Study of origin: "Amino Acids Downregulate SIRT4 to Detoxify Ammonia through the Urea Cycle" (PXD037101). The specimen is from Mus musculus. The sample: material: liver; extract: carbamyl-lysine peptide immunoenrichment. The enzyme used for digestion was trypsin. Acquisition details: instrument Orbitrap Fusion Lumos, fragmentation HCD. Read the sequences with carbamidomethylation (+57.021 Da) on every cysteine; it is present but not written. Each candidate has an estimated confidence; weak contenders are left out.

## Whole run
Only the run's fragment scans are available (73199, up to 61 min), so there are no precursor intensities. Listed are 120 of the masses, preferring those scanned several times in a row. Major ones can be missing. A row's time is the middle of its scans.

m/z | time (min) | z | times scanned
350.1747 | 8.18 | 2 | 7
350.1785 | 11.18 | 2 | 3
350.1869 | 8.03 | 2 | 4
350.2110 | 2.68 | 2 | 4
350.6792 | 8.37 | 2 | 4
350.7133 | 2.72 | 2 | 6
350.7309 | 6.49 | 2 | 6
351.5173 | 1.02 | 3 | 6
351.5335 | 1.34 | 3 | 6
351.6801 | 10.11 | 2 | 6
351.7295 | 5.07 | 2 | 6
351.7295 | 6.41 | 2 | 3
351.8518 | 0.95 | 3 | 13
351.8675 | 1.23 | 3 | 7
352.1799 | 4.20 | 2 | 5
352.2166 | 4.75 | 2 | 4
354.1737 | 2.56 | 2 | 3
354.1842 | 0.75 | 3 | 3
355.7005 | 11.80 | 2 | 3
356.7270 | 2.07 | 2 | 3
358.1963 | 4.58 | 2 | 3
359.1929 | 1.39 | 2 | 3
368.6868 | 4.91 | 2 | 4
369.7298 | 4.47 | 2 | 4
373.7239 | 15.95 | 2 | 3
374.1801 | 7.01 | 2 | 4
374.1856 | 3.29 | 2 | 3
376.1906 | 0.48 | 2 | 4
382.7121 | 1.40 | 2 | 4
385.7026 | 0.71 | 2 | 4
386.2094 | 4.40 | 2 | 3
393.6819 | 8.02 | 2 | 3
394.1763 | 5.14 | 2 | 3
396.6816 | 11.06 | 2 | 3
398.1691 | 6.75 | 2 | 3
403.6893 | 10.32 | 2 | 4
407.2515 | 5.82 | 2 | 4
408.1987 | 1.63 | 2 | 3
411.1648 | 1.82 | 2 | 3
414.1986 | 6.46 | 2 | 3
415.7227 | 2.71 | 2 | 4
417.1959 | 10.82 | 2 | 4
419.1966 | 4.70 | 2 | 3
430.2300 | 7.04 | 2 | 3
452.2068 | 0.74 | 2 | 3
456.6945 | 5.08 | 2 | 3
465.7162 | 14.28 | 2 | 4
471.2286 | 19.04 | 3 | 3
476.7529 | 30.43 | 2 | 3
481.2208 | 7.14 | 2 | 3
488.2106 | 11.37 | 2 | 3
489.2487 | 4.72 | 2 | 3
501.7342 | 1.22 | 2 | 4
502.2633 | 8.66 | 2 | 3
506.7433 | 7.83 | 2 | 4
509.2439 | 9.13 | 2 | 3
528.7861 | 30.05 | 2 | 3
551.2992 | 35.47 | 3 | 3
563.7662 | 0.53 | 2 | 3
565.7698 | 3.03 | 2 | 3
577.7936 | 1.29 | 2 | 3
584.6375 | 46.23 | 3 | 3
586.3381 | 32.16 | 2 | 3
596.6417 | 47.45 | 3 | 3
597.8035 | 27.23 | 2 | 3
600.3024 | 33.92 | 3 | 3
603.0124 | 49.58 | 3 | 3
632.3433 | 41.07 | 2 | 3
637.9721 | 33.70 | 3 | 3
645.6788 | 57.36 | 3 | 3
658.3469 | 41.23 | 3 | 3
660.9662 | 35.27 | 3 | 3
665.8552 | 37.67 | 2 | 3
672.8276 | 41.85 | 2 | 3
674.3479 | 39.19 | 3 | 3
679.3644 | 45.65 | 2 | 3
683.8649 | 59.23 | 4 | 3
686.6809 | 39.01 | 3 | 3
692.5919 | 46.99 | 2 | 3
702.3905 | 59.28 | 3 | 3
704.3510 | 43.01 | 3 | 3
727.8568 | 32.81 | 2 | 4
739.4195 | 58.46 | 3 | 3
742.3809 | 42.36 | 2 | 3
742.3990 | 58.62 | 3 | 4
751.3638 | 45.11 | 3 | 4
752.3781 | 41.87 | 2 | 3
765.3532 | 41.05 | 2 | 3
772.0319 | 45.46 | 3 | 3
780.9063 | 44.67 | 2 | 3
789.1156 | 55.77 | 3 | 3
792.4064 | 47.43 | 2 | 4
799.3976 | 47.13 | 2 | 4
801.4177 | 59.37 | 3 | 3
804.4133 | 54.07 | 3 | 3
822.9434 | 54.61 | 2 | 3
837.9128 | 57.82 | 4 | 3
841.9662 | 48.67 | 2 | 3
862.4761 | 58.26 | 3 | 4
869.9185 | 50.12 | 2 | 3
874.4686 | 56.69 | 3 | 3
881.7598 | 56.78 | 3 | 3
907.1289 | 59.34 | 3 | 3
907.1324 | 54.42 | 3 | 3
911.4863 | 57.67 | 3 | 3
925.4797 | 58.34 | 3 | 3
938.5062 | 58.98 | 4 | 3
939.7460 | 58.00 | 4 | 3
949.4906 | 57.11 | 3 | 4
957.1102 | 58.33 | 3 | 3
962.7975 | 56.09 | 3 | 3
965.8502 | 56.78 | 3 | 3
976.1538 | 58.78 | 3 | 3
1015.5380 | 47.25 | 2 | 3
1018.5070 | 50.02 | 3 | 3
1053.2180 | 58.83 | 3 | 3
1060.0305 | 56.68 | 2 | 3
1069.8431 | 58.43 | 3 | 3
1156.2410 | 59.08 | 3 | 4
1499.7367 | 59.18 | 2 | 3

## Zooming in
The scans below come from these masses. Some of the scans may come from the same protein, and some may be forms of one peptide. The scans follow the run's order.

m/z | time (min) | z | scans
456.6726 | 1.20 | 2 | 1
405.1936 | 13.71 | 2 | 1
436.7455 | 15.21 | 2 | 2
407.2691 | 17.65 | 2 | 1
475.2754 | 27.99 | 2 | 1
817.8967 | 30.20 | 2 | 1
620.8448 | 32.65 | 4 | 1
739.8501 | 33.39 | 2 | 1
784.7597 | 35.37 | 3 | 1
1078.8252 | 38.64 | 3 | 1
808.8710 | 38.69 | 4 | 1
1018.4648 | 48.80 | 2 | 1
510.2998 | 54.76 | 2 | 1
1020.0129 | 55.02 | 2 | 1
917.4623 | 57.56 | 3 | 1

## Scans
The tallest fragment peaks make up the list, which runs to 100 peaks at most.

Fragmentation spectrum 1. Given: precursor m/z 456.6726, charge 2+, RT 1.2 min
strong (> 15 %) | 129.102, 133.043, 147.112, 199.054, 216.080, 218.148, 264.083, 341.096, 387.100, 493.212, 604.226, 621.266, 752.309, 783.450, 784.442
Peptide call: CMQCDAK
Match confidence: 99%
Runners-up: none
Protein: Zinc finger FYVE domain-containing protein 21 (Zfyve21, Q8VCM3)
Interpreted peaks:
  129.10 y1-H2O
  133.04 a1
  147.11 y1
  218.15 y2
  264.08 a2
  493.21 y4
  621.27 y5
  752.31 y6

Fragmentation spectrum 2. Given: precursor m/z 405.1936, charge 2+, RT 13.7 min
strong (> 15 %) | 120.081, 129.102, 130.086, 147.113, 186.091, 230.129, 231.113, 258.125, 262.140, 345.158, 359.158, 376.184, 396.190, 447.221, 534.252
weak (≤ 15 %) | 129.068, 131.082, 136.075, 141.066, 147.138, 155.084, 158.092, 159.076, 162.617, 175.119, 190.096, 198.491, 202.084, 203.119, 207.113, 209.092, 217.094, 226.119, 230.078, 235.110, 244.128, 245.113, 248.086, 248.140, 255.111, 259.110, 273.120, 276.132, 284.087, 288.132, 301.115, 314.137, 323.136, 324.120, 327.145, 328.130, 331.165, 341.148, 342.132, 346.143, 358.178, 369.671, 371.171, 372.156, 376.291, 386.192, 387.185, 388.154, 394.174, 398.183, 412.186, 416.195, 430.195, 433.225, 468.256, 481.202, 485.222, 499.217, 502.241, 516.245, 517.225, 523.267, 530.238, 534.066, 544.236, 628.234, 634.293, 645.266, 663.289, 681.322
Peptide call: QFSANDK
Match confidence: 99%
Runners-up: none
Protein: Phosphoglucomutase-1 (Pgm1, Q9D0F9)
Interpreted peaks:
  120.08 F immonium
  129.10 y1-H2O
  130.09 y1-NH3
  131.08 internal SA-CO
  141.07 internal SA-H2O
  147.11 y1
  159.08 internal SA
  202.08 internal ND-CO
  207.11 internal FS-CO
  230.08 internal ND
  235.11 internal FS
  244.13 y2-H2O
  245.11 y2-NH3
  248.14 a2
  255.11 internal SAN-H2O
  258.13 b2-H2O
  259.11 b2-NH3
  262.14 y2
  273.12 internal SAN
  276.13 b2
  301.12 internal AND
  345.16 b3-H2O
  346.14 b3-NH3
  359.16 y3-NH3
  376.18 y3
  396.19 p-H2O++
  416.20 b4-H2O
  430.20 y4-NH3
  447.22 y4
  516.25 y5-H2O
  517.23 y5-NH3
  530.24 b5-H2O
  534.25 y5
  645.27 b6-H2O
  681.32 y6

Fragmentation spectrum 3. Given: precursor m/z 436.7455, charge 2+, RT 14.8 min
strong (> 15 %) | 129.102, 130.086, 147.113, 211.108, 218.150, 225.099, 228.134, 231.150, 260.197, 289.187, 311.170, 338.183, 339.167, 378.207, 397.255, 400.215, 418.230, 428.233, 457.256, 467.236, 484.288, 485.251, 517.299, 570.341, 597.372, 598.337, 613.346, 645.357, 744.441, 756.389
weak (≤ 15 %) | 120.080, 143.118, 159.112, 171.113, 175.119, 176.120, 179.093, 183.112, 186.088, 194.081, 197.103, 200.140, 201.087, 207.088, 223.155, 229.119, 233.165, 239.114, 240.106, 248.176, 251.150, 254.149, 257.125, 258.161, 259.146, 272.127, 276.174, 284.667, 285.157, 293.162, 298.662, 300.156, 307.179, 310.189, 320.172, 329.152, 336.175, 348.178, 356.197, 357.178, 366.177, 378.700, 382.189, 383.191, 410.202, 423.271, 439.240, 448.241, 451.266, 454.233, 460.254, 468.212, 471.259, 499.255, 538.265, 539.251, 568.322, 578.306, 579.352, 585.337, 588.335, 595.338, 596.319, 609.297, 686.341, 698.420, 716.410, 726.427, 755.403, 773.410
Peptide call: VQGAVEAAK
Match confidence: 99%
Runners-up: none
Protein: Carboxypeptidase Q (Cpq, Q9WVJ3)
Interpreted peaks:
  129.10 y1-H2O
  130.09 y1-NH3
  143.12 internal AV-CO
  147.11 y1
  171.11 internal AV
  186.09 internal QG
  200.14 a2
  201.09 internal EA
  211.11 b2-NH3
  218.15 y2
  228.13 b2
  229.12 internal VE
  257.13 internal QGA
  272.13 internal EAA
  285.16 b3
  289.19 y3
  300.16 internal AVE
  338.18 b4-H2O
  339.17 b4-NH3
  356.20 b4
  357.18 internal GAVE
  378.21 y8-H2O++
  378.70 y8-NH3++
  418.23 y4
  428.23 p-NH3++
  517.30 y5
  588.34 y6
  645.36 y7
  755.40 y8-H2O
  756.39 y8-NH3
  773.41 y8
Looks chimeric with: KFISHIK, charge 2, m/z 436.77; its peaks: y2 260.20, y3 397.26, y4 484.29, y5 597.37, b5 613.35, b6 726.43, y6 744.44

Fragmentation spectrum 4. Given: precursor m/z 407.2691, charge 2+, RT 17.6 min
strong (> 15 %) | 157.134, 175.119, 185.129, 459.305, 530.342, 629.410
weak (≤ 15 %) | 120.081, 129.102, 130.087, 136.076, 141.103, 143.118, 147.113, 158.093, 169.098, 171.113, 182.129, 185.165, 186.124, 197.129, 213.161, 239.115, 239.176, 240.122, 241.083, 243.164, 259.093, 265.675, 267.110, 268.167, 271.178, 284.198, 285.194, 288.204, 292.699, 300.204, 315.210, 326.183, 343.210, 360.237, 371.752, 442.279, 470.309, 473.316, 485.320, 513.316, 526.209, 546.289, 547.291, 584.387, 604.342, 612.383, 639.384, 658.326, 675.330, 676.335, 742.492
Peptide call: ALVLKNR
Match confidence: 50%
Runners-up: another sequence or form, 50%
Interpreted peaks:
  157.13 a2
  158.09 y1-NH3
  175.12 y1
  185.13 b2
  185.17 internal LV-CO
  213.16 internal LV
  265.68 y4++
  284.20 b3
  315.21 y5++
  371.75 y6++
  513.32 y4-NH3
  530.34 y4
  612.38 y5-NH3
  629.41 y5
  742.49 y6

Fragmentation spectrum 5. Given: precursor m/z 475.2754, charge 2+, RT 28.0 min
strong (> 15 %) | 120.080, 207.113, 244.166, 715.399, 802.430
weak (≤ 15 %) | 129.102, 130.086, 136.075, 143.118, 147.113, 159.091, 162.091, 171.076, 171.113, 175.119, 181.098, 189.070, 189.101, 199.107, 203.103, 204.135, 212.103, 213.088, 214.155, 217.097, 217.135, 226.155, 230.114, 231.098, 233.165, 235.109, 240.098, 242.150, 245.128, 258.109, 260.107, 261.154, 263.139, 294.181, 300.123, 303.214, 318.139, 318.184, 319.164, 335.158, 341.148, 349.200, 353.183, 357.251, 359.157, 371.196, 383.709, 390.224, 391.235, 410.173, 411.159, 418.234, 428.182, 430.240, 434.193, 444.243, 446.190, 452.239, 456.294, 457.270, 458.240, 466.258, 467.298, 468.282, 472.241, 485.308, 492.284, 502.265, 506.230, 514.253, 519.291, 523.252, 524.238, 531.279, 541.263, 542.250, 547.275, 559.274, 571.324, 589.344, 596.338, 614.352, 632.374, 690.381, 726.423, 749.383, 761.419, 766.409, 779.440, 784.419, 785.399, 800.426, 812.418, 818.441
Peptide call: GLFLTDKR
Match confidence: 98%
Runners-up: none
Protein: 24-hydroxycholesterol 7-alpha-hydroxylase (Cyp39a1, Q9JKJ9)
Interpreted peaks:
  120.08 F immonium
  143.12 a2
  171.11 b2
  175.12 y1
  303.21 y2
  318.18 b3
  390.22 y6++
  502.27 y4-NH3
  519.29 y4
  632.37 y5
  779.44 y6
Looks chimeric with: FSTEQLPK, charge 2, m/z 475.25; its peaks: y1 147.11, b2 235.11, y2 244.17, y3 357.25, y4 485.31, y5 614.35, y6 715.40, y7 802.43

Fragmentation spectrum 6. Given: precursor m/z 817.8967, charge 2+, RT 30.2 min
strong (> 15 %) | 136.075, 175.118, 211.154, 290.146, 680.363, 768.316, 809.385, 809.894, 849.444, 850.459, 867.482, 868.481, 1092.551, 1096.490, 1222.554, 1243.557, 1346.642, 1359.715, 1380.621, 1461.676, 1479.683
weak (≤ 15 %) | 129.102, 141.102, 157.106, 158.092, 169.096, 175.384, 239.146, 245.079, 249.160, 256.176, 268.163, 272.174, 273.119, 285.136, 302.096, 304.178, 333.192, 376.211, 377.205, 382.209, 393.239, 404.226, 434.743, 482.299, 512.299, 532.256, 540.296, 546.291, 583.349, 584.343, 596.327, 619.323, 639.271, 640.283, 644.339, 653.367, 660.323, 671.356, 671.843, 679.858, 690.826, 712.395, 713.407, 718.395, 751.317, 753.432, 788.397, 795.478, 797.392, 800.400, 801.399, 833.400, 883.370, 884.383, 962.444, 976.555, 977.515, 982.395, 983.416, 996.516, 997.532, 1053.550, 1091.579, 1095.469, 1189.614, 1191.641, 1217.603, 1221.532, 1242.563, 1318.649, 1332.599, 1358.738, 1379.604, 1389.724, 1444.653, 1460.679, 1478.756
Peptide call: RVHFLVDEGYEDR
Match confidence: 99%
Runners-up: none
Protein: N-acetyltaurine hydrolase (Pter, Q60866)
Interpreted peaks:
  136.08 Y immonium
  157.11 y1-H2O
  158.09 y1-NH3
  175.12 y1
  239.15 b2-NH3
  256.18 b2
  273.12 y2-NH3
  290.15 y2
  302.10 internal DEG
  376.21 b3-NH3
  393.24 b3
  540.30 b4
  639.27 y5
  768.32 y6
  809.39 p-NH3++
  850.46 b7-NH3
  867.48 b7
  982.40 y8
  996.52 b8
  1053.55 b9
  1242.56 y10
  1379.60 y11
  1460.68 b12
  1461.68 y12-NH3

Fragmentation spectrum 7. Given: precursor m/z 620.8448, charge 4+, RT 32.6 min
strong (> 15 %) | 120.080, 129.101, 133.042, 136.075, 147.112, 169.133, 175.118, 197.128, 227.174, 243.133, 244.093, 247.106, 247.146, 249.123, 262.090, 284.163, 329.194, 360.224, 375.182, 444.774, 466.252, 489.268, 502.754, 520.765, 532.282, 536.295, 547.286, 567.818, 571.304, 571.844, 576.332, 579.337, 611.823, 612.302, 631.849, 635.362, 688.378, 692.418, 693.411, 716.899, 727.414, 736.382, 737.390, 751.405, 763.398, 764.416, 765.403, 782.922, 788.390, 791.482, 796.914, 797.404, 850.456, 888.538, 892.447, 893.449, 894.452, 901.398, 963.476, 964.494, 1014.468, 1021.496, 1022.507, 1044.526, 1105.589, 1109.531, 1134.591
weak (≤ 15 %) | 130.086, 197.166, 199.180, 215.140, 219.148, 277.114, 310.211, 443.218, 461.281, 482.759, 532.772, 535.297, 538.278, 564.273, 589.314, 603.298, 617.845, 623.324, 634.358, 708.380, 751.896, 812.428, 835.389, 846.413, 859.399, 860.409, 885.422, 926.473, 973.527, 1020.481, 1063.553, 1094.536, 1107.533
Peptide call: KILEATAHAQAQLGCPVIIHPGR
Match confidence: 99%
Runners-up: none
Protein: N-acetyltaurine hydrolase (Pter, Q60866)
Interpreted peaks:
  133.04 C(cam) immonium
  169.13 b3-H2O++
  175.12 y1
  310.21 internal PVI
  329.19 y3
  444.77 y8++
  466.25 y4
  567.82 b11++
  579.34 y5
  623.32 b12-NH3++
  631.85 b12++
  688.38 b13++
  692.42 y6
  708.38 b14-NH3++
  716.90 b14++
  788.39 b15-NH3++
  791.48 y7
  796.91 b15++
  888.54 y8
  1063.55 y20++
  1105.59 y10

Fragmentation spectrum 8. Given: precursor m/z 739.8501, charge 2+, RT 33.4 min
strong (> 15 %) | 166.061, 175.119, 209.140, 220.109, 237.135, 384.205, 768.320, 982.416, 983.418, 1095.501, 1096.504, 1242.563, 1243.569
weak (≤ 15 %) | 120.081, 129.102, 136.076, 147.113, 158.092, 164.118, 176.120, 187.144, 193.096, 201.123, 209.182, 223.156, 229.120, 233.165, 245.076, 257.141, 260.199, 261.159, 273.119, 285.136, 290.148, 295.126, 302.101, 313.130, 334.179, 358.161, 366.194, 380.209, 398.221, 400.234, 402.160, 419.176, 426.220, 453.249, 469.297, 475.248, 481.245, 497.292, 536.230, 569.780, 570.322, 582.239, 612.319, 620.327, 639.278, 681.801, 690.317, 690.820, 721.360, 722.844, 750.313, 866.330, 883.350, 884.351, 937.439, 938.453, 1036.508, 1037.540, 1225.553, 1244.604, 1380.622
Compared with scan 6, this peptide measures about 156.09 Da lighter. Shared peaks include scan 6's y1, y2, y5, y6, y8 and y10. Shifted by that mass: scan 6's b4 to 384.21 (b3 here).
Peptide call: VHFLVDEGYEDR
Match confidence: 99%
Runners-up: none
Protein: N-acetyltaurine hydrolase (Pter, Q60866)
Interpreted peaks:
  120.08 F immonium
  136.08 Y immonium
  158.09 y1-NH3
  175.12 y1
  176.12 y1 isotope
  209.14 a2
  233.17 internal FL-CO
  237.14 b2
  245.08 internal DE
  257.14 internal HF-CO
  261.16 internal FL
  273.12 y2-NH3
  285.14 internal HF
  290.15 y2
  302.10 internal DEG
  366.19 b3-H2O
  384.21 b3
  398.22 internal HFL
  402.16 y3-NH3
  469.30 a4
  497.29 b4
  639.28 y5
  681.80 y11-NH3++
  690.32 y11++
  750.31 y6-H2O
  768.32 y6
  866.33 y7-NH3
  883.35 y7
  884.35 y7 isotope
  982.42 y8
  1095.50 y9
  1225.55 y10-NH3
  1242.56 y10

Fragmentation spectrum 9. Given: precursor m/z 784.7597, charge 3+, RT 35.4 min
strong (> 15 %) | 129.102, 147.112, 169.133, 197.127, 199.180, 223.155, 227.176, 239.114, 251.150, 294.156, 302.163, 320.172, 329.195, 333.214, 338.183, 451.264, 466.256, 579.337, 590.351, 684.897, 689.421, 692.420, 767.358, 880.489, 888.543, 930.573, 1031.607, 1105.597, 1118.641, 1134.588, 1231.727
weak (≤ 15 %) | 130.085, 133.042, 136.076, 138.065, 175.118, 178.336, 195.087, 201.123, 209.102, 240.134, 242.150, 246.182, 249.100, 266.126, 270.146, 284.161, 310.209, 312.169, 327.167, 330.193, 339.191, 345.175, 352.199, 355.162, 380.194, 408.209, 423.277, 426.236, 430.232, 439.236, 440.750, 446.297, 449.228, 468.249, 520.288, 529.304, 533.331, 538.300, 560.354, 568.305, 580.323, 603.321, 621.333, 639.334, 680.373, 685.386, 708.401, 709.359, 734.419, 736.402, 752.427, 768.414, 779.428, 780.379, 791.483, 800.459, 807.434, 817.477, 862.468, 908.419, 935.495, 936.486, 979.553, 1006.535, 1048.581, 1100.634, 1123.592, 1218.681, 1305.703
Compared with scan 7, this peptide measures about 128.09 Da lighter. The peaks in common include that scan's y1, y3, y4, y5, y6, y7, y8 and y10.
Peptide call: ILEATAHAQAQLGCPVIIHPGR
Match confidence: 99%
Runners-up: none
Protein: N-acetyltaurine hydrolase (Pter, Q60866)
Interpreted peaks:
  133.04 C(cam) immonium
  175.12 y1
  199.18 a2
  227.18 b2
  312.17 y3-NH3
  329.20 y3
  449.23 y4-NH3
  466.26 y4
  468.25 b9++
  560.35 internal PVIIH
  579.34 y5
  692.42 y6
  708.40 a7
  736.40 b7
  791.48 y7
  807.43 b8
  888.54 y8
  935.50 b9
  1006.54 b10
  1048.58 y9
  1105.60 y10
  1134.59 b11
  1218.68 y11

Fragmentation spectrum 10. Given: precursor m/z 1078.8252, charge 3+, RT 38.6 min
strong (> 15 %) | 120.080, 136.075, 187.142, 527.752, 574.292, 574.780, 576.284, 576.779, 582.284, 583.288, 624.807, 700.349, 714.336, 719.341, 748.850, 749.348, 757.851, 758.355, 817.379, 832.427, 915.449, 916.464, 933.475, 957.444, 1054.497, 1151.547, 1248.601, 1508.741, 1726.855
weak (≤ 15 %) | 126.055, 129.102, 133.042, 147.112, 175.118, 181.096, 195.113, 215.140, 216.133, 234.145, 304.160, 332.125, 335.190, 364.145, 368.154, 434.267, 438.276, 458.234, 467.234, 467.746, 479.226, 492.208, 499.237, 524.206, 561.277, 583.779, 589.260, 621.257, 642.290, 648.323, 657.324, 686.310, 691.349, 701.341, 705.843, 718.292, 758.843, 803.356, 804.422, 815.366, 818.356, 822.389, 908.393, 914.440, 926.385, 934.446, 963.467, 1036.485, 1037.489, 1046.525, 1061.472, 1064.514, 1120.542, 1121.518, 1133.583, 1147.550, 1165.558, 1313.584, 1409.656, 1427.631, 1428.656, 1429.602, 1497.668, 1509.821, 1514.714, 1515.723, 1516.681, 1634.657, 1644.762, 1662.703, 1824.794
Peptide call: TLTHEHLTMTFDSFYCPPPPCHEVTSK via the M+2 peak
Match confidence: 99%
Runners-up: none
Protein: N-acetyltaurine hydrolase (Pter, Q60866)
Interpreted peaks:
  120.08 F immonium
  129.10 y1-H2O
  133.04 C(cam) immonium
  136.08 Y immonium
  147.11 y1
  187.14 a2
  195.11 internal PP
  215.14 b2
  216.13 y2-H2O
  234.15 y2
  335.19 y3
  368.15 internal THE
  434.27 y4
  458.23 b8-H2O++
  467.23 b8++
  479.23 y8++
  527.75 y9++
  574.29 b10-H2O++
  576.28 y10++
  582.28 b5
  583.29 b10++
  624.81 y11++
  686.31 internal PPPPCH
  691.35 a6
  700.35 y6
  701.34 b6-H2O
  714.34 b12++
  718.29 internal PPPCHE
  719.34 b6
  748.85 b13-H2O++
  749.35 b13-H2O++ isotope
  757.85 b13++
  758.36 b13++ isotope
  822.39 b14-H2O++
  832.43 b7
  933.48 b8
  957.44 y8
  1036.49 y9-H2O
  1037.49 y9-NH3
  1046.53 b9-H2O
  1054.50 y9
  1064.51 b9
  1147.55 b10-H2O
  1151.55 y10
  1165.56 b10
  1248.60 y11
  1409.66 b12-H2O
  1514.71 b13
  1515.72 b13 isotope
  1824.79 b15

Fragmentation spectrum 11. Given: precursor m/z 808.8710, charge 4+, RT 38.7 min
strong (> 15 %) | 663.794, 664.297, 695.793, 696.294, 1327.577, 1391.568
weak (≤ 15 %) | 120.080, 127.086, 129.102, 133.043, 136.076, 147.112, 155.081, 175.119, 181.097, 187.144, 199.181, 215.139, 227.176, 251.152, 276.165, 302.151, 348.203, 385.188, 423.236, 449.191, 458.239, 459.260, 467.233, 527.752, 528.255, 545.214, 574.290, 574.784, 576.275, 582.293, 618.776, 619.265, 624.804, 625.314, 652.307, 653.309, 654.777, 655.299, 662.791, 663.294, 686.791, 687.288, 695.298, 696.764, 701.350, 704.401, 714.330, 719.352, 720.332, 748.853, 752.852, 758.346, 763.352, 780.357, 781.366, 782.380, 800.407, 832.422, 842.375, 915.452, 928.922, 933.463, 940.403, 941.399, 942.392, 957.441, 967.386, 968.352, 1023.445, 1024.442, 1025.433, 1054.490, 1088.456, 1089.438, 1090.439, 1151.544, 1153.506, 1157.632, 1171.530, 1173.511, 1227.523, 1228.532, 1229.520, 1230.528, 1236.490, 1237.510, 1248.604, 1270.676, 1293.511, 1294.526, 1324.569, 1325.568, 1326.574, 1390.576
Peptide call: TLTHEHLTMTFDSFYCPPPPCHEVTSK
Match confidence: 90%
Runners-up: none
Protein: N-acetyltaurine hydrolase (Pter, Q60866)
Interpreted peaks:
  120.08 F immonium
  129.10 y1-H2O
  133.04 C(cam) immonium
  136.08 Y immonium
  147.11 y1
  187.14 a2
  215.14 b2
  458.24 b8-H2O++
  527.75 y9++
  528.26 y9++ isotope
  574.29 b10-H2O++
  576.28 y10++
  582.29 b5
  624.80 y11++
  696.29 y12-NH3++
  714.33 b12++
  719.35 b6
  748.85 b13-H2O++
  832.42 b7
  842.38 y7-H2O
  915.45 b8-H2O
  933.46 b8
  940.40 y8-NH3
  957.44 y8
  1025.43 y17-H2O++
  1054.49 y9
  1151.54 y10
  1248.60 y11
  1326.57 b22-H2O++

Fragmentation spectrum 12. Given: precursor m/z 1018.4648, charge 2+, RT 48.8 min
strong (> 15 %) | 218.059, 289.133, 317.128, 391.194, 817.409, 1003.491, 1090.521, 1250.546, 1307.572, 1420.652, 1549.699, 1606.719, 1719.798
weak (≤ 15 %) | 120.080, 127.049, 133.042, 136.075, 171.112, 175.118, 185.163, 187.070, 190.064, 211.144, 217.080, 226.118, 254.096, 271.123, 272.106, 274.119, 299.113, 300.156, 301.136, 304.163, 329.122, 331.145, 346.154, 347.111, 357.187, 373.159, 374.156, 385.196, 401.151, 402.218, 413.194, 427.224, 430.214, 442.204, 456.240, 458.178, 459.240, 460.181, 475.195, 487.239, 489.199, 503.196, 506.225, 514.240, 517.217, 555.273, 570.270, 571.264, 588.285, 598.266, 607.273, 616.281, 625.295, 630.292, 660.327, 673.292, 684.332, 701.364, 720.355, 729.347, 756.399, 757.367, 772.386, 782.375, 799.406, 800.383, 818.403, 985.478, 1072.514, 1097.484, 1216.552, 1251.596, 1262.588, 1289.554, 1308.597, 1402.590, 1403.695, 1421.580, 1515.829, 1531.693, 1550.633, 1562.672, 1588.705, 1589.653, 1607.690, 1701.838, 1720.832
Peptide call: CGVIGEIGCSWPLTDSER
Match confidence: 99%
Runners-up: none
Protein: N-acetyltaurine hydrolase (Pter, Q60866)
Interpreted peaks:
  133.04 a1
  171.11 internal IG
  175.12 y1
  190.06 a2
  211.14 internal PL
  218.06 b2
  274.12 internal SW
  289.13 a3
  299.11 b3-H2O
  300.16 internal IGE
  304.16 y2
  317.13 b3
  331.15 internal IGC
  391.19 y3
  402.22 a4
  430.21 b4
  459.24 a5
  487.24 b5
  489.20 y4-NH3
  506.23 y4
  588.29 a6
  598.27 b6-H2O
  607.27 y5
  616.28 b6
  701.36 a7
  720.36 y6
  729.35 b7
  799.41 y7-H2O
  800.38 y7-NH3
  817.41 y7
  985.48 y8-H2O
  1003.49 y8
  1072.51 y9-H2O
  1090.52 y9
  1250.55 y10
  1289.55 y11-H2O
  1307.57 y11
  1420.65 y12
  1531.69 y13-H2O
  1549.70 y13
  1588.71 y14-H2O
  1606.72 y14
  1719.80 y15

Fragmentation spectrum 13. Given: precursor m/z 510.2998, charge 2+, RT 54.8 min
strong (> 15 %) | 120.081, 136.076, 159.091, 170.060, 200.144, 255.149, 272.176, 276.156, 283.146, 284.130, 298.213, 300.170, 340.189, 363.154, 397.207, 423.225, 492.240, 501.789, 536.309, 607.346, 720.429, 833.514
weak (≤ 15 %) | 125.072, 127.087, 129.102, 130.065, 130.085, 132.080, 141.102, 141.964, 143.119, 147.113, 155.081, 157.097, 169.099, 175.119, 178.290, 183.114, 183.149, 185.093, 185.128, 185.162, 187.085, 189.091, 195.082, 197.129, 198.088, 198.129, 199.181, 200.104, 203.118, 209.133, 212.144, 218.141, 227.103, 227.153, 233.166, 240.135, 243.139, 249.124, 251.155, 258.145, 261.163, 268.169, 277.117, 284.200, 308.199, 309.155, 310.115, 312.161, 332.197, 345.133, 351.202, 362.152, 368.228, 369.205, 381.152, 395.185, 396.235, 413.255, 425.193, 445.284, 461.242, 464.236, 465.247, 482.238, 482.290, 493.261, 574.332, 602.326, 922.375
Peptide call: WLLALFEK
Match confidence: 99%
Runners-up: none
Protein: 24-hydroxycholesterol 7-alpha-hydroxylase (Cyp39a1, Q9JKJ9)
Interpreted peaks:
  120.08 F immonium
  129.10 y1-H2O
  130.09 y1-NH3
  147.11 y1
  159.09 W immonium
  185.13 internal LA
  249.12 internal FE-CO
  258.15 y2-H2O
  272.18 a2
  276.16 y2
  277.12 internal FE
  298.21 internal LLA
  300.17 b2
  332.20 internal ALF
  413.26 b3
  423.23 y3
  445.28 internal LALF
  461.24 internal ALFE
  501.79 p-NH3++
  536.31 y4
  607.35 y5
  720.43 y6
  833.51 y7

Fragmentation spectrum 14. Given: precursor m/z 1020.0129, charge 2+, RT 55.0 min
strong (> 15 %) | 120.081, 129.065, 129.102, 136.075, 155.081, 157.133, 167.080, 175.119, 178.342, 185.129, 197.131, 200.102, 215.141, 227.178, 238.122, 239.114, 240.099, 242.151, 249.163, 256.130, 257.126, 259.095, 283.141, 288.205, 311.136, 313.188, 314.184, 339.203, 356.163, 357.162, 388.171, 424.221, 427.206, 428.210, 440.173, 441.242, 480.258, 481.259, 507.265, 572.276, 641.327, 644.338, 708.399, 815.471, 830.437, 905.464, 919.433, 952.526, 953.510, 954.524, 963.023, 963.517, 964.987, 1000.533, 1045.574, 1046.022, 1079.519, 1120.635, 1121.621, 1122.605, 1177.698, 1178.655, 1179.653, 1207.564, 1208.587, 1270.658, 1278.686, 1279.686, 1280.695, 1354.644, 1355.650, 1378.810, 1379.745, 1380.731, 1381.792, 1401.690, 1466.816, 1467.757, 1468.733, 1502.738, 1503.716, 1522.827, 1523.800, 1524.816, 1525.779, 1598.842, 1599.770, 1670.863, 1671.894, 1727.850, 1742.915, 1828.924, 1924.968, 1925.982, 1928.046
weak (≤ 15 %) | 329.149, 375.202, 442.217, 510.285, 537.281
Peptide call: AIQQMLFQNQEFSWLR
Match confidence: 99%
Runners-up: none
Protein: Sodium-coupled neutral amino acid transporter 3 (Slc38a3, Q9DCP2)
Interpreted peaks:
  120.08 F immonium
  157.13 a2
  175.12 y1
  185.13 b2
  288.21 y2
  313.19 b3
  424.22 b4-NH3
  441.24 b4
  572.28 b5
  919.43 y14-NH3++
  1079.52 y8
  1207.56 y9
  1354.64 y10
  1467.76 y11
Looks chimeric with: LAQAGAEILTYPSAFGSVTGPAHWEVLLR, charge 3, m/z 1018.87; its peaks: b7 641.33, y6 815.47, y7 952.53, y11 1278.69

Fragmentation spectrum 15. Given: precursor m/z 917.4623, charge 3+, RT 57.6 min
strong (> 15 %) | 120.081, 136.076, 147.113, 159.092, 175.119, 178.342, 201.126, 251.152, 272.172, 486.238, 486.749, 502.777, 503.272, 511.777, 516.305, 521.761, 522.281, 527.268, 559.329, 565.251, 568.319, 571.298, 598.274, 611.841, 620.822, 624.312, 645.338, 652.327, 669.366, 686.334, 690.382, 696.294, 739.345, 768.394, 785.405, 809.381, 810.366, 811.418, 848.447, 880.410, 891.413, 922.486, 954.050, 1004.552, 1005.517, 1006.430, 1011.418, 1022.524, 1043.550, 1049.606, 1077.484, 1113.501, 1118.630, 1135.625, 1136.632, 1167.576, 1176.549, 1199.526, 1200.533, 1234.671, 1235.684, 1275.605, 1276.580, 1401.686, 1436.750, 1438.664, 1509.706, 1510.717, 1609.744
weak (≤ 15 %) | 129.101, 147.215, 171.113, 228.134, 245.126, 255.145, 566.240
Peptide call: QMNVAAAVWAVVAYVVADMDEMLPR via the M+1 peak
Match confidence: 90%
Runners-up: none
Protein: Carboxypeptidase Q (Cpq, Q9WVJ3)
Interpreted peaks:
  136.08 Y immonium
  159.09 W immonium
  175.12 y1
  255.15 y2-NH3
  272.17 y2
  516.31 y4
  598.27 b6-NH3
  645.34 y5
  686.33 b7
  785.41 b8
  891.41 y7
  1006.43 y8
  1077.48 y9
  1176.55 y10
  1275.61 y11
  1438.66 y12
  1509.71 y13
  1510.72 y13 isotope

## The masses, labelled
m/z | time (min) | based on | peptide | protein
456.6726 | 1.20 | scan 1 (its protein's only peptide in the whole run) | CMQCDAK | Zfyve21 (rests on one peptide)
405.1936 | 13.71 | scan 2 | QFSANDK | Pgm1
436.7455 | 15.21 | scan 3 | VQGAVEAAK | Cpq
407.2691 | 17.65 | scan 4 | ALVLKNR (uncertain) | -
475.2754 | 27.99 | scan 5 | GLFLTDKR | Cyp39a1
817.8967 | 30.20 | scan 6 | RVHFLVDEGYEDR | Pter
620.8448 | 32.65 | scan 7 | KILEATAHAQAQLGCPVIIHPGR | Pter
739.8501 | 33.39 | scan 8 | VHFLVDEGYEDR | Pter
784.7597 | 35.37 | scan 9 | ILEATAHAQAQLGCPVIIHPGR | Pter
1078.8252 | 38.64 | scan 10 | TLTHEHLTMTFDSFYCPPPPCHEVTSK via the M+2 peak | Pter
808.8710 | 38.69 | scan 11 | TLTHEHLTMTFDSFYCPPPPCHEVTSK | Pter
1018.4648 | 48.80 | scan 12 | CGVIGEIGCSWPLTDSER | Pter
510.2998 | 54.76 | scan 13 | WLLALFEK | Cyp39a1
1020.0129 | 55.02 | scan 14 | AIQQMLFQNQEFSWLR | Slc38a3
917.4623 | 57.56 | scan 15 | QMNVAAAVWAVVAYVVADMDEMLPR via the M+1 peak | Cpq

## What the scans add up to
- Scans 3 and 15: 2 peptides of Carboxypeptidase Q (Cpq, Q9WVJ3). These scans cover residues 186-194 and 445-469 of its 470 residues.
- Scans 5 and 13: 2 peptides of 24-hydroxycholesterol 7-alpha-hydroxylase (Cyp39a1, Q9JKJ9). These scans cover residues 181-188 and 224-231 of its 470 residues.
- Scans 6, 7, 8, 9, 10, 11 and 12: 6 peptides of N-acetyltaurine hydrolase (Pter, Q60866). These scans cover residues 23-49, 164-204 and 280-292 of its 349 residues.